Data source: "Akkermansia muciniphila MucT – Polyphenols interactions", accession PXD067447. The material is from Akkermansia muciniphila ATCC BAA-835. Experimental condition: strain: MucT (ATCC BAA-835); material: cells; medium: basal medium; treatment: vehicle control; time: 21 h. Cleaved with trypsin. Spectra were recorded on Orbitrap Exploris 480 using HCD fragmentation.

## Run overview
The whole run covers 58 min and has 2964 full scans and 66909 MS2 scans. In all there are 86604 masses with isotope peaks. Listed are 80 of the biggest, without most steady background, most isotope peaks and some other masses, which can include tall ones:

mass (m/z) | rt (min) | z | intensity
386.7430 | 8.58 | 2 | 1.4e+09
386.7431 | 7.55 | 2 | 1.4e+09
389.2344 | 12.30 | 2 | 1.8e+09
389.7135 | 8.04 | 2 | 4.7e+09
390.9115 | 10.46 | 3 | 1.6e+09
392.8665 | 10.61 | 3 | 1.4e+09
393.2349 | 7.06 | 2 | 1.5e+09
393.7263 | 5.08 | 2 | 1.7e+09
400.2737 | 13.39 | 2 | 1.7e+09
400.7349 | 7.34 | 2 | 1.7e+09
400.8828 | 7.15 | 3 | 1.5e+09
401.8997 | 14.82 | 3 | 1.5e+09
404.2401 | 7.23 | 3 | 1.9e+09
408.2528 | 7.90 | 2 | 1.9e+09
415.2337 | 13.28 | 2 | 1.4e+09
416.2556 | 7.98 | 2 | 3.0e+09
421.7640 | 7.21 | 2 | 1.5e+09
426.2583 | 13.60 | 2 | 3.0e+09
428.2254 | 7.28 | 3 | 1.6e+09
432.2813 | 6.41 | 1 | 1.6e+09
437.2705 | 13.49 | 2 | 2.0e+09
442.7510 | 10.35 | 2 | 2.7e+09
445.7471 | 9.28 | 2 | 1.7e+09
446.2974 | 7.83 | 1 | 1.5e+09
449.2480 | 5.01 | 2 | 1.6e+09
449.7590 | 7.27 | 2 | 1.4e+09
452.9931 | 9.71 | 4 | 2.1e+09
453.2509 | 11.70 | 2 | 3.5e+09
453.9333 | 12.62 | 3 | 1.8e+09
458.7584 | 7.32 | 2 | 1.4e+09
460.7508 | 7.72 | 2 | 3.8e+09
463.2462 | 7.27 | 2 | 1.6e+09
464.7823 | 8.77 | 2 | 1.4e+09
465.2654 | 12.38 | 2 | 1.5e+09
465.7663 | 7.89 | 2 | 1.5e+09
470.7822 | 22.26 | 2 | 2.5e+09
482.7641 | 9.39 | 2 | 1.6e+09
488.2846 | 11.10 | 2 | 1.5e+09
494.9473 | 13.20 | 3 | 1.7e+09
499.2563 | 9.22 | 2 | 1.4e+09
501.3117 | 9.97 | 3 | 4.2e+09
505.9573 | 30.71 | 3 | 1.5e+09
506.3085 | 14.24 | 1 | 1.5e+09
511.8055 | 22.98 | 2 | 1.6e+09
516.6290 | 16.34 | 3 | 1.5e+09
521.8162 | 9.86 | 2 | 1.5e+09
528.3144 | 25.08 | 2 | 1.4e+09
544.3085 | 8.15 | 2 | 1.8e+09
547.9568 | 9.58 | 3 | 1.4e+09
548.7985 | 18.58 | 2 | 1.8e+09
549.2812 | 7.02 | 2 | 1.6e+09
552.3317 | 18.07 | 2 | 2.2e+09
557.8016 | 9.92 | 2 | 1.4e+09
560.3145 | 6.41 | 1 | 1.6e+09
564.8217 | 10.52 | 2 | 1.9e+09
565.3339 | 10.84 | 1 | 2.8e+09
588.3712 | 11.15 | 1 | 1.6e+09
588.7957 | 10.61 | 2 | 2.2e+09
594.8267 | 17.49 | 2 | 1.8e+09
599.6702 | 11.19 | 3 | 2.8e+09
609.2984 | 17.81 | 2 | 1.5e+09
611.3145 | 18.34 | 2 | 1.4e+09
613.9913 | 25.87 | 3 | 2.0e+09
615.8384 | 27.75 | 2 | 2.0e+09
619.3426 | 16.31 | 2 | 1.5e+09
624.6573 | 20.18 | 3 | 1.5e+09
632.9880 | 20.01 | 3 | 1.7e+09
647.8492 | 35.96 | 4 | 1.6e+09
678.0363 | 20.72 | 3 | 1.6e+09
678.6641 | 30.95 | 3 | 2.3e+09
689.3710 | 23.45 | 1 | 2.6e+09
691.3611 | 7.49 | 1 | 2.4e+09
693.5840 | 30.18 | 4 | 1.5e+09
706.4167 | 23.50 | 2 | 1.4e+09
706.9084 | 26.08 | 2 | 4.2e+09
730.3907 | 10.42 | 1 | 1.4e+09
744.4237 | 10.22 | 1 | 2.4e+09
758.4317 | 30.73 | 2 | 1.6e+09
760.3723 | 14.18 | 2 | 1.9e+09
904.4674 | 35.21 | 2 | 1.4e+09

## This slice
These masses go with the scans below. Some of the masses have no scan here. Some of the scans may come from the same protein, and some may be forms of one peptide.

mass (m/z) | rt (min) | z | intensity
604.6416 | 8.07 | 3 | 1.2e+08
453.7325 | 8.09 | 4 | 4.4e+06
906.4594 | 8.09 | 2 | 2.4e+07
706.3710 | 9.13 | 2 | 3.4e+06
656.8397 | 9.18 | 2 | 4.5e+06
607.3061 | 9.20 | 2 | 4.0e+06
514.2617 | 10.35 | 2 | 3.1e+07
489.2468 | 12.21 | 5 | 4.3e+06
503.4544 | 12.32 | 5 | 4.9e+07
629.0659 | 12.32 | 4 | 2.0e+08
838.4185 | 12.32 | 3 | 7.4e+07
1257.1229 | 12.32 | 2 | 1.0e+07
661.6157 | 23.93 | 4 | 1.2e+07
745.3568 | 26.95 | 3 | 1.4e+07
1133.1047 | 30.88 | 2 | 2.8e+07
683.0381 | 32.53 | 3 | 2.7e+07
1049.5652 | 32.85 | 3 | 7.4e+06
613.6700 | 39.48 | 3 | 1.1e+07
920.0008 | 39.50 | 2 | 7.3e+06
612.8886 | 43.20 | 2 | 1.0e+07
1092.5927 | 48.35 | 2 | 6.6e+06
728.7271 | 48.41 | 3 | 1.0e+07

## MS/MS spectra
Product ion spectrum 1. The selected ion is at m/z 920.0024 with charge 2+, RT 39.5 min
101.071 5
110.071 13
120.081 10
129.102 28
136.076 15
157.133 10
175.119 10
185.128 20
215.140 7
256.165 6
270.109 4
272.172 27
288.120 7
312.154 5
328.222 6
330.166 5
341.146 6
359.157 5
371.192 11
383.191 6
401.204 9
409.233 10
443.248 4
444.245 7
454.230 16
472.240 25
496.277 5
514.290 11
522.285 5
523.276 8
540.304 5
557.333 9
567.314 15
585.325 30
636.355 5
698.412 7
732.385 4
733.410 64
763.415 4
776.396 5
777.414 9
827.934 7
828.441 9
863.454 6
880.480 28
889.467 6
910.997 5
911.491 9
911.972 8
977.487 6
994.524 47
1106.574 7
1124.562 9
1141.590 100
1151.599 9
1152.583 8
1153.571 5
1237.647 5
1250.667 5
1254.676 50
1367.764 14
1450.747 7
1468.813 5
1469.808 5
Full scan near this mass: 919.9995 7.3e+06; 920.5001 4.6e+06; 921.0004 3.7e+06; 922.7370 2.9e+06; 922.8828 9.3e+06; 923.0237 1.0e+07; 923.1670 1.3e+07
Sequence: LAADTLIFNFPLNHPR (prob. 99%)
Protein: Uncharacterized protein (Amuc_0940, B2UQN7)
Identified fragments: 110.071 (immonium H), 120.081 (immonium F), 157.133 (a2), 175.119 (y1), 185.128 (b2), 215.140 (int. TL), 256.165 (b3), 270.109 (int. ADT-H2O), 272.172 (y2), 288.120 (int. ADT), 312.154 (int. DTL-H2O), 328.222 (int. TLI), 330.166 (int. DTL), 359.157 (int. AADT), 371.192 (b4), 401.204 (int. ADTL), 409.233 (y3), 443.248 (int. DTLI), 444.245 (a5), 454.230 (b5-H2O), 472.240 (b5), 523.276 (y4), 557.333 (a6), 567.314 (b6-H2O), 585.325 (b6), 636.355 (y5), 698.412 (b7), 733.410 (y6), 827.934 (y14++), 828.441 (y14++ 13C), 863.454 (y15++), 880.480 (y7), 910.997 (prec-H2O++), 911.491 (prec-NH3++), 977.487 (y8-NH3), 994.524 (y8), 1106.574 (b10), 1124.562 (y9-NH3), 1141.590 (y9), 1237.647 (y10-NH3), 1254.676 (y10), 1367.764 (y11), 1468.813 (y12), 1469.808 (y12 13C)

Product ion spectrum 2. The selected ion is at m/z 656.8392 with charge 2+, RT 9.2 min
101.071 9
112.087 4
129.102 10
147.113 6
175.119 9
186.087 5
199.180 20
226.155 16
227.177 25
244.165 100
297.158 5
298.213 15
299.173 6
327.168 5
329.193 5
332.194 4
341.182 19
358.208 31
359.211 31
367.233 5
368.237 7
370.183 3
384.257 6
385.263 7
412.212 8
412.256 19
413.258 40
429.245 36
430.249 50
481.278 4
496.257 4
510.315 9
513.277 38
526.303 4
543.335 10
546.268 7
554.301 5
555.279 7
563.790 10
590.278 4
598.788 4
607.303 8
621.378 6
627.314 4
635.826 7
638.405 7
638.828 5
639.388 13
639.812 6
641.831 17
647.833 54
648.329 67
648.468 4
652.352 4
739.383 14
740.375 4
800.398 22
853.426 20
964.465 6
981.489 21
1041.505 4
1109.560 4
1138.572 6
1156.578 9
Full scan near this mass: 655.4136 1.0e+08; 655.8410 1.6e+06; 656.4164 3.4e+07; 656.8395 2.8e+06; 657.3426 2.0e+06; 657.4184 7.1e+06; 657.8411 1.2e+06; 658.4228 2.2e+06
Sequence: VSQQNSRPSGPR (prob. 99%)
Protein: Small ribosomal subunit protein uS3 (rpsC, B2UMT3)
Identified fragments: 101.071 (immonium Q), 112.087 (immonium R-NH3), 175.119 (y1), 297.158 (b3-H2O), 329.193 (y3), 496.257 (y5-NH3), 513.277 (y5), 555.279 (y10-NH3++), 563.790 (y10++), 598.788 (y11-NH3++), 607.303 (y11++), 647.833 (prec-H2O++), 648.329 (prec-NH3++), 652.352 (y6-NH3), 739.383 (y7-NH3), 800.398 (b7), 853.426 (y8-NH3), 981.489 (y9-NH3), 1041.505 (b10), 1109.560 (y10-NH3), 1138.572 (b11)

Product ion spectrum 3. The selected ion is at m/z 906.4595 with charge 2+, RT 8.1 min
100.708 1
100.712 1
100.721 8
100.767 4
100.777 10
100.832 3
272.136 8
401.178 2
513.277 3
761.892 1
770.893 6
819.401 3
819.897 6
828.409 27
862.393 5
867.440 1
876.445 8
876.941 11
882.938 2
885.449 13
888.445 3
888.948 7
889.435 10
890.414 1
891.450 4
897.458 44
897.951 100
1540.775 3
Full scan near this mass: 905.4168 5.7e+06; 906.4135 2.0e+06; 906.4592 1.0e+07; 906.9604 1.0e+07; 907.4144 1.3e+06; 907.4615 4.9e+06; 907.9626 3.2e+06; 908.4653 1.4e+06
Sequence: RDEVVSQQNSRPSGPR (prob. 90%)
Protein: Small ribosomal subunit protein uS3 (rpsC, B2UMT3)
Identified fragments: 272.136 (b2), 401.178 (b3), 513.277 (y5), 761.892 (y14-H2O++), 770.893 (y14++), 819.401 (b15++), 819.897 (y15-NH3++), 828.409 (y15++), 897.458 (prec-H2O++), 897.951 (prec-NH3++)

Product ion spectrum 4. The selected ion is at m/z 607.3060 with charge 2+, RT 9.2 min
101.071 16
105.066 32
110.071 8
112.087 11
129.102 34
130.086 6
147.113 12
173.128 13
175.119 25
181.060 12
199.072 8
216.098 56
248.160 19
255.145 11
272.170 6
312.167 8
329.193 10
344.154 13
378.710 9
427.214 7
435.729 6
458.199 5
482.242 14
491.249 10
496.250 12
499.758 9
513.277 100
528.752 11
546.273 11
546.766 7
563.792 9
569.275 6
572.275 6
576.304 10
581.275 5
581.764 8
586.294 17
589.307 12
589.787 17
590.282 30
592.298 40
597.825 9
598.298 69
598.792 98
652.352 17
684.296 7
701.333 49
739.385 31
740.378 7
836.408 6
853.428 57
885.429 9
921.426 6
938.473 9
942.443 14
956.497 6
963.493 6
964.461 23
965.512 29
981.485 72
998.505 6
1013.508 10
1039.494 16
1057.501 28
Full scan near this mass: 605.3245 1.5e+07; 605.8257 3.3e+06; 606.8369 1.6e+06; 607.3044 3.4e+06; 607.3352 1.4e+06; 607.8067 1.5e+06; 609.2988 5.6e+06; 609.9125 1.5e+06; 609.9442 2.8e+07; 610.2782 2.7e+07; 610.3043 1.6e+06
Compared with scan 2, the neutral mass is about 99.07 Da lighter. The two peak together, so the shorter may have broken off the longer in the ion source. Shared peaks include that scan's y1, y3, y5 and y10++. Moved by the same mass: that scan's b7 to 701.333 (b6 here), b10 to 942.443 (b9 here), b11 to 1039.494 (b10 here).
Sequence: SQQNSRPSGPR (prob. 99%)
Protein: Small ribosomal subunit protein uS3 (rpsC, B2UMT3)
Identified fragments: 101.071 (immonium Q), 112.087 (immonium R-NH3), 175.119 (y1), 199.072 (b2-NH3), 216.098 (b2), 255.145 (y2-NH3), 272.170 (y2), 312.167 (y3-NH3), 329.193 (y3), 344.154 (b3), 378.710 (y7++), 427.214 (y8-NH3++), 435.729 (y8++), 458.199 (b4), 491.249 (y9-NH3++), 496.250 (y5-NH3), 499.758 (y9++), 513.277 (y5), 563.792 (y10++), 598.298 (prec-H2O++), 598.792 (prec-NH3++), 652.352 (y6-NH3), 684.296 (b6-NH3), 701.333 (b6), 739.385 (y7-NH3), 853.428 (y8-NH3), 885.429 (b8), 942.443 (b9), 981.485 (y9-NH3), 998.505 (y9), 1039.494 (b10)

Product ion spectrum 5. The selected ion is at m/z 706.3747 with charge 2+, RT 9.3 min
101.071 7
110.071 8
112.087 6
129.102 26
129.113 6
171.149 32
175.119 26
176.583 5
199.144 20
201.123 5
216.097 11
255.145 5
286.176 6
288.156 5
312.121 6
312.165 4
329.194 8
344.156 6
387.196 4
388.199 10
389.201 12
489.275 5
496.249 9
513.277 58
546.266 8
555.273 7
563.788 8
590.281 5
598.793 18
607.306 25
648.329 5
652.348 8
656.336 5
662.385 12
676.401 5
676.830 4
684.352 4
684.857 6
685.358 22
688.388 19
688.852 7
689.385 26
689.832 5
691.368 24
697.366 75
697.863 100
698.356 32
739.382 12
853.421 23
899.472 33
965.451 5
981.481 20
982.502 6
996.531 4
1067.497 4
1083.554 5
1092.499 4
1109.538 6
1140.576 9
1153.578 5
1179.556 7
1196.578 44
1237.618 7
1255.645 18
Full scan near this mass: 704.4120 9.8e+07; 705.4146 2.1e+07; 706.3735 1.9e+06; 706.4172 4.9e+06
Compared with scan 2, this peptide measures about 99.07 Da heavier. Shared peaks include that scan's y1, y3, y5, y10++ and y11++. Moved by the same mass: that scan's b7 to 899.472 (b8 here), b10 to 1140.576 (b11 here), b11 to 1237.618 (b12 here).
Sequence: VVSQQNSRPSGPR (prob. 99%)
Protein: Small ribosomal subunit protein uS3 (rpsC, B2UMT3)
Identified fragments: 101.071 (immonium Q), 112.087 (immonium R-NH3), 129.113 (immonium R), 171.149 (a2), 175.119 (y1), 199.144 (b2), 216.097 (int. SQ), 255.145 (y2-NH3), 286.176 (b3), 312.165 (y3-NH3), 329.194 (y3), 344.156 (int. SQQ), 496.249 (y5-NH3), 513.277 (y5), 555.273 (y10-NH3++), 563.788 (y10++), 598.793 (y11-NH3++), 607.306 (y11++), 648.329 (y12-NH3++), 652.348 (y6-NH3), 656.336 (b6), 697.366 (prec-H2O++), 697.863 (prec-NH3++), 739.382 (y7-NH3), 853.421 (y8-NH3), 899.472 (b8), 981.481 (y9-NH3), 996.531 (b9), 1083.554 (b10), 1109.538 (y10-NH3), 1140.576 (b11), 1196.578 (y11-NH3), 1237.618 (b12)

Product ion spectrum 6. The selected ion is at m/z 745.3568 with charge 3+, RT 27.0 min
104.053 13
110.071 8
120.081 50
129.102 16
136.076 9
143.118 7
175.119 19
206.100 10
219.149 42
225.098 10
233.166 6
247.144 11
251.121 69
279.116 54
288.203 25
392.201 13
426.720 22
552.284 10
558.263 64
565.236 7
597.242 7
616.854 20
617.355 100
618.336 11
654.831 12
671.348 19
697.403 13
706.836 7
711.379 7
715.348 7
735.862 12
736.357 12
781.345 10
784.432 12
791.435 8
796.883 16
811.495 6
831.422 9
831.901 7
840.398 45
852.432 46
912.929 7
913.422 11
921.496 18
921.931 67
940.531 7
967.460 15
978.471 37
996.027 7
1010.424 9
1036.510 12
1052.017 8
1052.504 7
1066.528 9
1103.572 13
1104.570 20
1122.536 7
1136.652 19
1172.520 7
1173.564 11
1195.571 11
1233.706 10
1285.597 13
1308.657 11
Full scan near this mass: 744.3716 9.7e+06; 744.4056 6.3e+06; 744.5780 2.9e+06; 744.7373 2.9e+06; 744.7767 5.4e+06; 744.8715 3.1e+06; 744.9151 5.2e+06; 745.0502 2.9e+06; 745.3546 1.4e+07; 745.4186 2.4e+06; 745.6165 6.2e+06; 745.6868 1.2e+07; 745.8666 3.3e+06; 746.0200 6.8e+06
Sequence: MFIYSYQQHDHLLPGNDR (prob. 99%)
Protein: Uncharacterized protein (Amuc_0940, B2UQN7)
Identified fragments: 104.053 (immonium M), 110.071 (immonium H), 120.081 (immonium F), 136.076 (immonium Y), 175.119 (y1), 251.121 (a2), 279.116 (b2), 392.201 (b3), 558.263 (y5), 671.348 (y6), 706.836 (y12-NH3++), 715.348 (y12++), 784.432 (y7), 796.883 (y13++), 840.398 (y14++), 912.929 (y15-H2O++), 913.422 (y15-NH3++), 921.496 (y8), 921.931 (y15++), 978.471 (y16++), 1036.510 (y9)
Likely co-fragmented peptide: FVPKGGPDGGDGGDGGSVILEVDPHTNDLR (4+), giving 247.144 (b2), 288.203 (y2), 852.432 (y7), 967.460 (y8), 1066.528 (y9), 1195.571 (y10), 1308.657 (y11)

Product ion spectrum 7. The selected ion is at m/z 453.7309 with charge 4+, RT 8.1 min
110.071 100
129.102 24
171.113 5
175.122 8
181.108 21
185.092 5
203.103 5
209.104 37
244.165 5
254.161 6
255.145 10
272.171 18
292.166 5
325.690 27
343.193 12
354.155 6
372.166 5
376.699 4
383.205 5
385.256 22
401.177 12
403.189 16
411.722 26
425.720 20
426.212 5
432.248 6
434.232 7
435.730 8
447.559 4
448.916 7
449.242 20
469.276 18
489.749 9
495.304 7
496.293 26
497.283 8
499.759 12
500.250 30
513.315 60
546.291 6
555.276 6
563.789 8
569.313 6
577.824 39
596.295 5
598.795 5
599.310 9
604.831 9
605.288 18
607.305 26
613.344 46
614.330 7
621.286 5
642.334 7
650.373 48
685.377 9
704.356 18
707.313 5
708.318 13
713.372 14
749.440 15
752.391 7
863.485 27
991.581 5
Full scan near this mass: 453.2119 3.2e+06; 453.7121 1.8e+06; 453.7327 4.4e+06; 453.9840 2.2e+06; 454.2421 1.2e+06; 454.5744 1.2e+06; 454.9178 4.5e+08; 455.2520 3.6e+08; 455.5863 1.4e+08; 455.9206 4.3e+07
Against scan 5, this peptide measures about 400.16 Da heavier. Recurring here: that scan's y10++ and y11++. Moved by the same mass: that scan's b2 to 599.310 (b5 here).
Sequence: RDEVVSQQNSRPSGPR (prob. 90%)
Protein: Small ribosomal subunit protein uS3 (rpsC, B2UMT3)
Identified fragments: 254.161 (y2-H2O), 255.145 (y2-NH3), 272.171 (y2), 401.177 (b3), 435.730 (y8++), 499.759 (y9++), 500.250 (b4), 555.276 (y10-NH3++), 563.789 (y10++), 598.795 (y11-NH3++), 599.310 (b5), 607.305 (y11++)

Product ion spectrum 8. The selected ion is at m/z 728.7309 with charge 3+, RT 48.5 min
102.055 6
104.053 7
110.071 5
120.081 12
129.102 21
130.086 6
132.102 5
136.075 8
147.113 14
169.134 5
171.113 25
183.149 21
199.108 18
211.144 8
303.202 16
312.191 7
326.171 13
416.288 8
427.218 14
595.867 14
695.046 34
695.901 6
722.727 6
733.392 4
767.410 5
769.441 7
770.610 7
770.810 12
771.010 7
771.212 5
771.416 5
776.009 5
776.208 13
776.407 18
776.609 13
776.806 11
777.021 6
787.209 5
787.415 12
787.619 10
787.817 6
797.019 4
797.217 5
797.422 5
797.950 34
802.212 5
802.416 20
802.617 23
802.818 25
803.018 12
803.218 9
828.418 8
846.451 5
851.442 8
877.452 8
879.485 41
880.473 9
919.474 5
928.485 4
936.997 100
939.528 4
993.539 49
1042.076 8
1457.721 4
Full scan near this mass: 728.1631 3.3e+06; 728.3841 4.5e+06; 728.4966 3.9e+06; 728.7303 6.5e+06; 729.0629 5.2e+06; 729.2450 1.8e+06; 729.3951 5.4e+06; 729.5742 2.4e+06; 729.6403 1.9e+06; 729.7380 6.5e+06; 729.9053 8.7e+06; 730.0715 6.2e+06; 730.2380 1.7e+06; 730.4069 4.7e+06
Sequence: TPIDYGFAEARTLYGIIGVK (prob. 99%)
Protein: Small ribosomal subunit protein uS3 (rpsC, B2UMT3)
Identified fragments: 102.055 (immonium E), 120.081 (immonium F), 129.102 (y1-H2O), 130.086 (y1-NH3), 136.075 (immonium Y), 147.113 (y1), 171.113 (a2), 183.149 (int. PI-CO), 199.108 (b2), 211.144 (int. PI), 303.202 (y3), 312.191 (b3), 326.171 (int. PID), 416.288 (y4), 427.218 (b4), 595.867 (y11++), 695.046 (y19+++), 695.901 (y13++), 722.727 (prec-H2O+++), 769.441 (y14++), 797.950 (y15++), 879.485 (y16++), 928.485 (y17-NH3++), 936.997 (y17++), 993.539 (y18++), 1042.076 (y19++)

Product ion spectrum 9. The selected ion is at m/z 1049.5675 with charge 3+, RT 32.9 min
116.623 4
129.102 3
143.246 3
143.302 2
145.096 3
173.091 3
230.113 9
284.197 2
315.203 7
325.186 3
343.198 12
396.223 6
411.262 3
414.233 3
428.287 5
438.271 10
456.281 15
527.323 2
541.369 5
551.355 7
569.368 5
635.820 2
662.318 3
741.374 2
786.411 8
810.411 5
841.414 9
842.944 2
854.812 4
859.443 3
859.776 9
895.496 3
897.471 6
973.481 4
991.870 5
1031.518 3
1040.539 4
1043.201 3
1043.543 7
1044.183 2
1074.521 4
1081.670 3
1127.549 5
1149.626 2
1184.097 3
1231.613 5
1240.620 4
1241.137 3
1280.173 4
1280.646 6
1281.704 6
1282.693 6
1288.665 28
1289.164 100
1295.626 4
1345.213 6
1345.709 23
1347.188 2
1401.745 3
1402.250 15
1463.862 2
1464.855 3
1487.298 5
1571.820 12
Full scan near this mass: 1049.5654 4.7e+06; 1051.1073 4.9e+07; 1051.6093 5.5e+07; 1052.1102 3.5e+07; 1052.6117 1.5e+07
Sequence: TAGLLLPLLSARQ(+0.98)EPPKEQEYPQSRPEP with an M+1 precursor (prob. 75%); alternatively TAGLLLPLLSARQEPPKEQEYPQSRPEP with an M+2 precursor (prob. 10%); alternatively something else (prob. 15%)
Either deamidation, or the instrument picked a heavier isotope.
Protein: Uncharacterized protein (Amuc_0940, B2UQN7)
Identified fragments, taking the likeliest candidate: 145.096 (a2), 173.091 (b2), 230.113 (b3), 284.197 (int. GLL), 315.203 (a4), 325.186 (b4-H2O), 343.198 (b4), 411.262 (int. PLLS), 428.287 (a5), 438.271 (b5-H2O), 456.281 (b5), 551.355 (b6-H2O), 569.368 (b6), 810.411 (y7), 841.414 (y14++), 973.481 (y8), 991.870 (y26+++), 1043.201 (prec-H2O+++), 1043.543 (prec-NH3+++), 1127.549 (y19++), 1184.097 (y20++), 1231.613 (y21-H2O++), 1240.620 (y21++), 1280.173 (y22-H2O++), 1280.646 (y22-NH3++), 1289.164 (y22++), 1345.709 (y23++), 1402.250 (y24++), 1464.855 (b14), 1487.298 (y26++)

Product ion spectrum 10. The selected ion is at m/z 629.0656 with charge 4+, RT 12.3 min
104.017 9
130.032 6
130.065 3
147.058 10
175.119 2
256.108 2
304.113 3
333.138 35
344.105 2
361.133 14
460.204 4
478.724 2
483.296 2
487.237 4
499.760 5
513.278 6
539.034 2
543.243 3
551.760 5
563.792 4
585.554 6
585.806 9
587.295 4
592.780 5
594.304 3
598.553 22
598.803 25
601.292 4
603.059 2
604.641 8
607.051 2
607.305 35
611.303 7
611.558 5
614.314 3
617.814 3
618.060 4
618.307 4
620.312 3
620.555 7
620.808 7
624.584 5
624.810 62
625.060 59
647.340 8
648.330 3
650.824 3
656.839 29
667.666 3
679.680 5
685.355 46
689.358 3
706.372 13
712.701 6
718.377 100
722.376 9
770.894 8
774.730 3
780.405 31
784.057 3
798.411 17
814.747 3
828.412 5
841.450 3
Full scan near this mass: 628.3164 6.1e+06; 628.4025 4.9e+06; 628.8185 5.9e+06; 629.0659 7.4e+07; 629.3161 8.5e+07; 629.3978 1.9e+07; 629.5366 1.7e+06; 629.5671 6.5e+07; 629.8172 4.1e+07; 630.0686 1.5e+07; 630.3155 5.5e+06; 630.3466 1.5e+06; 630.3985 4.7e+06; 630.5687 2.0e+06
Relative to scan 3, the neutral mass is about 701.33 Da heavier. Recurring here: scan 3's y5, y14++ and y15++.
Sequence: C(+71.04)WVNKRDEVVSQQNSRPSGPR (prob. 85%); alternatively something else (prob. 15%)
Protein: Small ribosomal subunit protein uS3 (rpsC, B2UMT3)
Identified fragments: 147.058 (a1), 175.119 (y1), 333.138 (a2), 361.133 (b2), 460.204 (b3), 478.724 (b7-NH3++), 487.237 (b7++), 499.760 (y9++), 513.278 (y5), 539.034 (y19++++), 543.243 (b8-NH3++), 551.760 (b8++), 563.792 (y10++), 585.554 (y20++++), 585.806 (y20++++ 13C), 592.780 (b9-NH3++), 601.292 (b9++), 604.641 (y16+++), 607.305 (y11++), 624.810 (prec-NH3++++), 625.060 (prec-NH3++++ 13C), 647.340 (y17+++), 648.330 (y12-NH3++), 650.824 (b10++), 656.839 (y12++), 667.666 (b16+++), 685.355 (y18+++), 706.372 (y13++), 718.377 (y19+++), 770.894 (y14++), 780.405 (y20+++), 828.412 (y15++)

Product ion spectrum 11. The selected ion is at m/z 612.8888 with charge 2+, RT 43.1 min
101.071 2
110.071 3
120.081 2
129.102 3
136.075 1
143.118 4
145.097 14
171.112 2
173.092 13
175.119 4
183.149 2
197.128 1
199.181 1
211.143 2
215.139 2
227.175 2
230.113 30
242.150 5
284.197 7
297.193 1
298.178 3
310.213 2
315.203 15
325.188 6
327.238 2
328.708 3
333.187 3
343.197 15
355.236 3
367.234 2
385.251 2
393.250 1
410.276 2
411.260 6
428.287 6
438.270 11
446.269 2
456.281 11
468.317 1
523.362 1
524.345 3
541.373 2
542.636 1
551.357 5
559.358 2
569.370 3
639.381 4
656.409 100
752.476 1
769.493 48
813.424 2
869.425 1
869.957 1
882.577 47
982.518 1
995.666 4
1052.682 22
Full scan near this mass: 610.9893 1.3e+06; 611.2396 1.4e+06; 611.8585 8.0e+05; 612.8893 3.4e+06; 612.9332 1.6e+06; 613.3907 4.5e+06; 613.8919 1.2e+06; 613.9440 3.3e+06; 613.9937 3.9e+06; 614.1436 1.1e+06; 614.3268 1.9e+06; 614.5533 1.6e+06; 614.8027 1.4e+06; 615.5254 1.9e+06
Sequence: TAGLLLPLLSAR (prob. 99%)
Protein: Uncharacterized protein (Amuc_0940, B2UQN7)
Identified fragments: 143.118 (int. GL-CO), 145.097 (a2), 171.112 (int. GL), 173.092 (b2), 175.119 (y1), 183.149 (int. LP-CO), 199.181 (int. LL-CO), 211.143 (int. LP), 227.175 (int. LL), 230.113 (b3), 242.150 (int. AGL), 284.197 (int. GLL), 315.203 (a4), 325.188 (b4-H2O), 328.708 (y6++), 333.187 (y3), 343.197 (b4), 355.236 (int. AGLL), 385.251 (y7++), 411.260 (int. PLLS), 428.287 (a5), 438.270 (b5-H2O), 446.269 (y4), 456.281 (b5), 541.373 (a6), 551.357 (b6-H2O), 559.358 (y5), 569.370 (b6), 639.381 (y6-NH3), 656.409 (y6), 769.493 (y7), 882.577 (y8), 995.666 (y9), 1052.682 (y10)

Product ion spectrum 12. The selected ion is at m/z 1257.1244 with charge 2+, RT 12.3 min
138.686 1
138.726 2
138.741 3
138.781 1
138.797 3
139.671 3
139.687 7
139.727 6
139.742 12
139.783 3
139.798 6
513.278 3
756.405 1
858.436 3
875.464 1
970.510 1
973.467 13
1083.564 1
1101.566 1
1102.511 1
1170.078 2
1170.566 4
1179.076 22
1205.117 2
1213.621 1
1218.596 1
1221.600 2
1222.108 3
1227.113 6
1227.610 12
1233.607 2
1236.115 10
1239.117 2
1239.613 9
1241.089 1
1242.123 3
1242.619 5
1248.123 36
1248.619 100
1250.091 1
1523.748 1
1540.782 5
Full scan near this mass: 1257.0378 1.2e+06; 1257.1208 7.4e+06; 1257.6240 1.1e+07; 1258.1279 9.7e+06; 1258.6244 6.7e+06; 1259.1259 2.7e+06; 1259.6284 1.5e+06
Sequence: C(+71.04)WVNKRDEVVSQQNSRPSGPR (prob. 35%); alternatively something else (prob. 65%)
Protein: Small ribosomal subunit protein uS3 (rpsC, B2UMT3), if the peptide is right
Identified fragments: 513.278 (y5), 756.405 (y7), 858.436 (b6), 970.510 (y17++), 973.467 (b7), 1102.511 (b8), 1170.078 (b20++), 1213.621 (y11), 1248.123 (prec-H2O++), 1248.619 (prec-NH3++), 1523.748 (y14-NH3), 1540.782 (y14)

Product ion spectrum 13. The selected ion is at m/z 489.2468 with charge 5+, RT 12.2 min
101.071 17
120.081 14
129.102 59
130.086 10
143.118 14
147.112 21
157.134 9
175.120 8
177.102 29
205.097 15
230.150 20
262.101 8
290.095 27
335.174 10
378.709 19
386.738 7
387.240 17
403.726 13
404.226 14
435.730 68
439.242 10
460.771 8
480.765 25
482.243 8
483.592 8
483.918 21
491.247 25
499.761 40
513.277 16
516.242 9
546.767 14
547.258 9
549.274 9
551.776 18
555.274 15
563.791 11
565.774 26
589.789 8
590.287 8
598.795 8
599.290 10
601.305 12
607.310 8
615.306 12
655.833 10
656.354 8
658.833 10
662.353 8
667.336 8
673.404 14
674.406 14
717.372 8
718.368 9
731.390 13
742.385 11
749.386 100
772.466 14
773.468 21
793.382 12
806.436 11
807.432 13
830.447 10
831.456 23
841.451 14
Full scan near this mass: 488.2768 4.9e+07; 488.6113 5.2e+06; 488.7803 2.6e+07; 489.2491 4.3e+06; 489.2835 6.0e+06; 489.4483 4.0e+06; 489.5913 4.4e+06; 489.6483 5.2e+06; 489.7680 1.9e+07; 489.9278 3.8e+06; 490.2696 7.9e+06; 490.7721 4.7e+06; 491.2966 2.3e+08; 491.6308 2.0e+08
Relative to scan 10, the neutral mass is about 71.04 Da lighter. The peaks in common include scan 10's y1, y5, y9++, y10++, y11++ and y19+++. Shifted by that mass, divided by the ion's charge: scan 10's b2 to 290.095, b8++ to 516.242, b9++ to 565.774, b10++ to 615.306.
Sequence: CWVNKRDEVVSQQNSRPSGPR (prob. 99%)
Protein: Small ribosomal subunit protein uS3 (rpsC, B2UMT3)
Identified fragments: 101.071 (immonium Q), 175.120 (y1), 262.101 (a2), 290.095 (b2), 378.709 (y7++), 435.730 (y8++), 482.243 (b12+++), 491.247 (y9-NH3++), 499.761 (y9++), 513.277 (y5), 516.242 (b8++), 555.274 (y10-NH3++), 563.791 (y10++), 565.774 (b9++), 598.795 (y11-NH3++), 607.310 (y11++), 615.306 (b10++), 658.833 (b11++), 718.368 (y19+++)

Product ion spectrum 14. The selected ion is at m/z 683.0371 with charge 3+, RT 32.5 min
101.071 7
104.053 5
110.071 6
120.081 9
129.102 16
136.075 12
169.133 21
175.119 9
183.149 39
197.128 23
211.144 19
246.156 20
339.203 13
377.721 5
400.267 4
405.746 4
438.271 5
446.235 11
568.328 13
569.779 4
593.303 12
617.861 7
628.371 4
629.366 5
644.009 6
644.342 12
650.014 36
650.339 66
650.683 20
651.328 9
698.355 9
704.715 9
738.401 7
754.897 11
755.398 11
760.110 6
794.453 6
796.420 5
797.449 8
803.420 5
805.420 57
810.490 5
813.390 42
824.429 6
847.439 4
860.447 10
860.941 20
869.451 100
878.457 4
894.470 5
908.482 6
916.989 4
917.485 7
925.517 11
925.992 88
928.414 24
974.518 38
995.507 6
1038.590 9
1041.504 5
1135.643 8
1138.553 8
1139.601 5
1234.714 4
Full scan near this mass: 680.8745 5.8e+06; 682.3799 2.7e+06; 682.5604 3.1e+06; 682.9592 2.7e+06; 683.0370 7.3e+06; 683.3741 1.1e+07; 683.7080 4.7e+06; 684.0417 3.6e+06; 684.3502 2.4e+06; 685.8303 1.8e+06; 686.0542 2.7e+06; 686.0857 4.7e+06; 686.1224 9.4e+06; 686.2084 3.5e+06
Sequence: VPLQTLRTPIDYGFAEAR (prob. 99%)
Protein: Small ribosomal subunit protein uS3 (rpsC, B2UMT3)
Identified fragments: 101.071 (immonium Q), 120.081 (immonium F), 136.075 (immonium Y), 169.133 (a2), 175.119 (y1), 183.149 (int. PL-CO), 197.128 (b2), 211.144 (int. PL), 246.156 (y2), 339.203 (int. PLQ), 438.271 (b4), 446.235 (y4), 569.779 (y10++), 593.303 (y5), 617.861 (b11++), 650.014 (y17+++), 698.355 (y12++), 754.897 (y13++), 755.398 (y13++ 13C), 796.420 (y14-H2O++), 805.420 (y14++), 813.390 (y7), 860.447 (y15-H2O++), 860.941 (y15-NH3++), 869.451 (y15++), 916.989 (y16-H2O++), 917.485 (y16-NH3++), 925.992 (y16++), 928.414 (y8), 974.518 (y17++), 1041.504 (y9), 1138.553 (y10), 1234.714 (b11)

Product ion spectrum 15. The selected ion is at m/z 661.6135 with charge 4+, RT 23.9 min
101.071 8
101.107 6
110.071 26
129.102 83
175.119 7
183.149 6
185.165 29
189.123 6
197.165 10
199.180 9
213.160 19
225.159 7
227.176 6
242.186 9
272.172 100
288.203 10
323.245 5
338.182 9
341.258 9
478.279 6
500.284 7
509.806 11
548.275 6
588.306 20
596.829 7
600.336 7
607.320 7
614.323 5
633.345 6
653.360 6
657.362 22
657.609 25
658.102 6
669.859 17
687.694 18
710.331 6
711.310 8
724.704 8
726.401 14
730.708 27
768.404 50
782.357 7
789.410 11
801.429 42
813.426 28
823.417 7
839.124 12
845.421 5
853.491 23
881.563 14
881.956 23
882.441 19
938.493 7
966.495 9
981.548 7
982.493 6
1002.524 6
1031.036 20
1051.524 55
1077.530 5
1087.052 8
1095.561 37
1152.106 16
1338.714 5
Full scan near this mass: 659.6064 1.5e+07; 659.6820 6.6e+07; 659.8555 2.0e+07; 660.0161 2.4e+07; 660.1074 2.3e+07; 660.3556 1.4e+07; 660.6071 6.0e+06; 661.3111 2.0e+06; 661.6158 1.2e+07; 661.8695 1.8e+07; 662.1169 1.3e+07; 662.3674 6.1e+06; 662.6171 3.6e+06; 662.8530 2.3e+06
Sequence: unidentified
Some peaks fit a peptide that may have been co-isolated: GLVAHECILDPR (2+), giving 175.119 (y1), 272.172 (y2), 478.279 (b5), 500.284 (y4), 607.320 (b6), 710.331 (b7), 823.417 (b8), 845.421 (y7), 1051.524 (b10)

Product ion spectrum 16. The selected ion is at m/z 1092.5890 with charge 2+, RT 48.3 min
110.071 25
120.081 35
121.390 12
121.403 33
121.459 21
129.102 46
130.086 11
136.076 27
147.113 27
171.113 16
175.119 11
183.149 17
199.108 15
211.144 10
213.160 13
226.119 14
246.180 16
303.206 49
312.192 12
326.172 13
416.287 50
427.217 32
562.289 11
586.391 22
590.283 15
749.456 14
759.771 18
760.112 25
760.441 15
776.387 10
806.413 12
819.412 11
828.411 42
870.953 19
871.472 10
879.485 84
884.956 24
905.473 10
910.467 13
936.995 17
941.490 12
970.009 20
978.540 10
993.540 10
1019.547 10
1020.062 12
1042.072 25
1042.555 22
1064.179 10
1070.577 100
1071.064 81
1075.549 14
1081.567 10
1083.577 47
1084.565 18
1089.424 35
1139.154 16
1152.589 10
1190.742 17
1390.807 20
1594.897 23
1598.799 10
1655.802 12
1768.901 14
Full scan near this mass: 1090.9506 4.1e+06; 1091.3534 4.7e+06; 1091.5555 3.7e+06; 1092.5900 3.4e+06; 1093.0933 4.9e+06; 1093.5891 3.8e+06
Same neutral mass as scan 8, in a different charge state and at about the same time. Shared peaks include that scan's b4, y1, y3, y4, y16++, y17++, y18++ and y19++.
Sequence: TPIDYGFAEARTLYGIIGVK (prob. 99%)
Protein: Small ribosomal subunit protein uS3 (rpsC, B2UMT3)
Identified fragments: 120.081 (immonium F), 129.102 (y1-H2O), 130.086 (y1-NH3), 136.076 (immonium Y), 147.113 (y1), 171.113 (a2), 183.149 (int. PI-CO), 199.108 (b2), 211.144 (int. PI), 246.180 (y2), 303.206 (y3), 312.192 (b3), 326.172 (int. PID), 416.287 (y4), 427.217 (b4), 562.289 (a5), 586.391 (y6), 590.283 (b5), 749.456 (y7), 760.441 (y14-H2O++), 819.412 (b15-H2O++), 828.411 (b15++), 870.953 (y16-NH3++), 879.485 (y16++), 884.956 (b16++), 936.995 (y17++), 941.490 (b17++), 970.009 (b18++), 993.540 (y18++), 1019.547 (b19++), 1042.072 (y19++), 1083.577 (prec-H2O++), 1190.742 (y11), 1390.807 (y13), 1594.897 (y15), 1598.799 (b14), 1655.802 (b15), 1768.901 (b16)

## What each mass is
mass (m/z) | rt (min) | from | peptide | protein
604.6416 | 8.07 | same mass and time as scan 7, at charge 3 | RDEVVSQQNSRPSGPR | rpsC
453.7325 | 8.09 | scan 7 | RDEVVSQQNSRPSGPR | rpsC
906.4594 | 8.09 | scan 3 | RDEVVSQQNSRPSGPR | rpsC
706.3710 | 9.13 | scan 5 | VVSQQNSRPSGPR | rpsC
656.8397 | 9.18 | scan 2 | VSQQNSRPSGPR | rpsC
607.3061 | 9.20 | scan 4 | SQQNSRPSGPR | rpsC
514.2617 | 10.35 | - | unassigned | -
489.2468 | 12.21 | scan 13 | CWVNKRDEVVSQQNSRPSGPR | rpsC
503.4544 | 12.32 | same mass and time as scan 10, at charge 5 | C(+71.04)WVNKRDEVVSQQNSRPSGPR | rpsC
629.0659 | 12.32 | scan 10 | C(+71.04)WVNKRDEVVSQQNSRPSGPR | rpsC
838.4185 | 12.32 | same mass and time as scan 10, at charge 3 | C(+71.04)WVNKRDEVVSQQNSRPSGPR | rpsC
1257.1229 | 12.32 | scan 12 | C(+71.04)WVNKRDEVVSQQNSRPSGPR (only a guess) | rpsC, if the peptide is right
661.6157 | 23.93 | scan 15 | unassigned | -
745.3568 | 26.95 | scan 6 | MFIYSYQQHDHLLPGNDR | Uncharacterized protein (B2UQN7)
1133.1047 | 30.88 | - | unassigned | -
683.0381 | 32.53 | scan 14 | VPLQTLRTPIDYGFAEAR | rpsC
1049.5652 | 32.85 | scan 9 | TAGLLLPLLSARQ(+0.98)EPPKEQEYPQSRPEP with an M+1 precursor (uncertain) | Uncharacterized protein (B2UQN7)
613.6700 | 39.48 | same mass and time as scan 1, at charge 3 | LAADTLIFNFPLNHPR | Uncharacterized protein (B2UQN7)
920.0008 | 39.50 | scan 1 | LAADTLIFNFPLNHPR | Uncharacterized protein (B2UQN7)
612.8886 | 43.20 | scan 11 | TAGLLLPLLSAR | Uncharacterized protein (B2UQN7)
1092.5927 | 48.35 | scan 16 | TPIDYGFAEARTLYGIIGVK | rpsC
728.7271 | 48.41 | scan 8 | TPIDYGFAEARTLYGIIGVK | rpsC

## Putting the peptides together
- Scans 1, 6, 9 and 11: 4 peptides of Uncharacterized protein (Amuc_0940, B2UQN7). These scans cover residues 1-18, 39-54 and 422-449 of its 449 residues.
- Scans 2, 3, 4, 5, 7, 8, 10, 13, 14 and 16: 7 peptides of Small ribosomal subunit protein uS3 (rpsC, B2UMT3). These scans cover residues 175-222 of its 229 residues. Scan 12 may belong here too.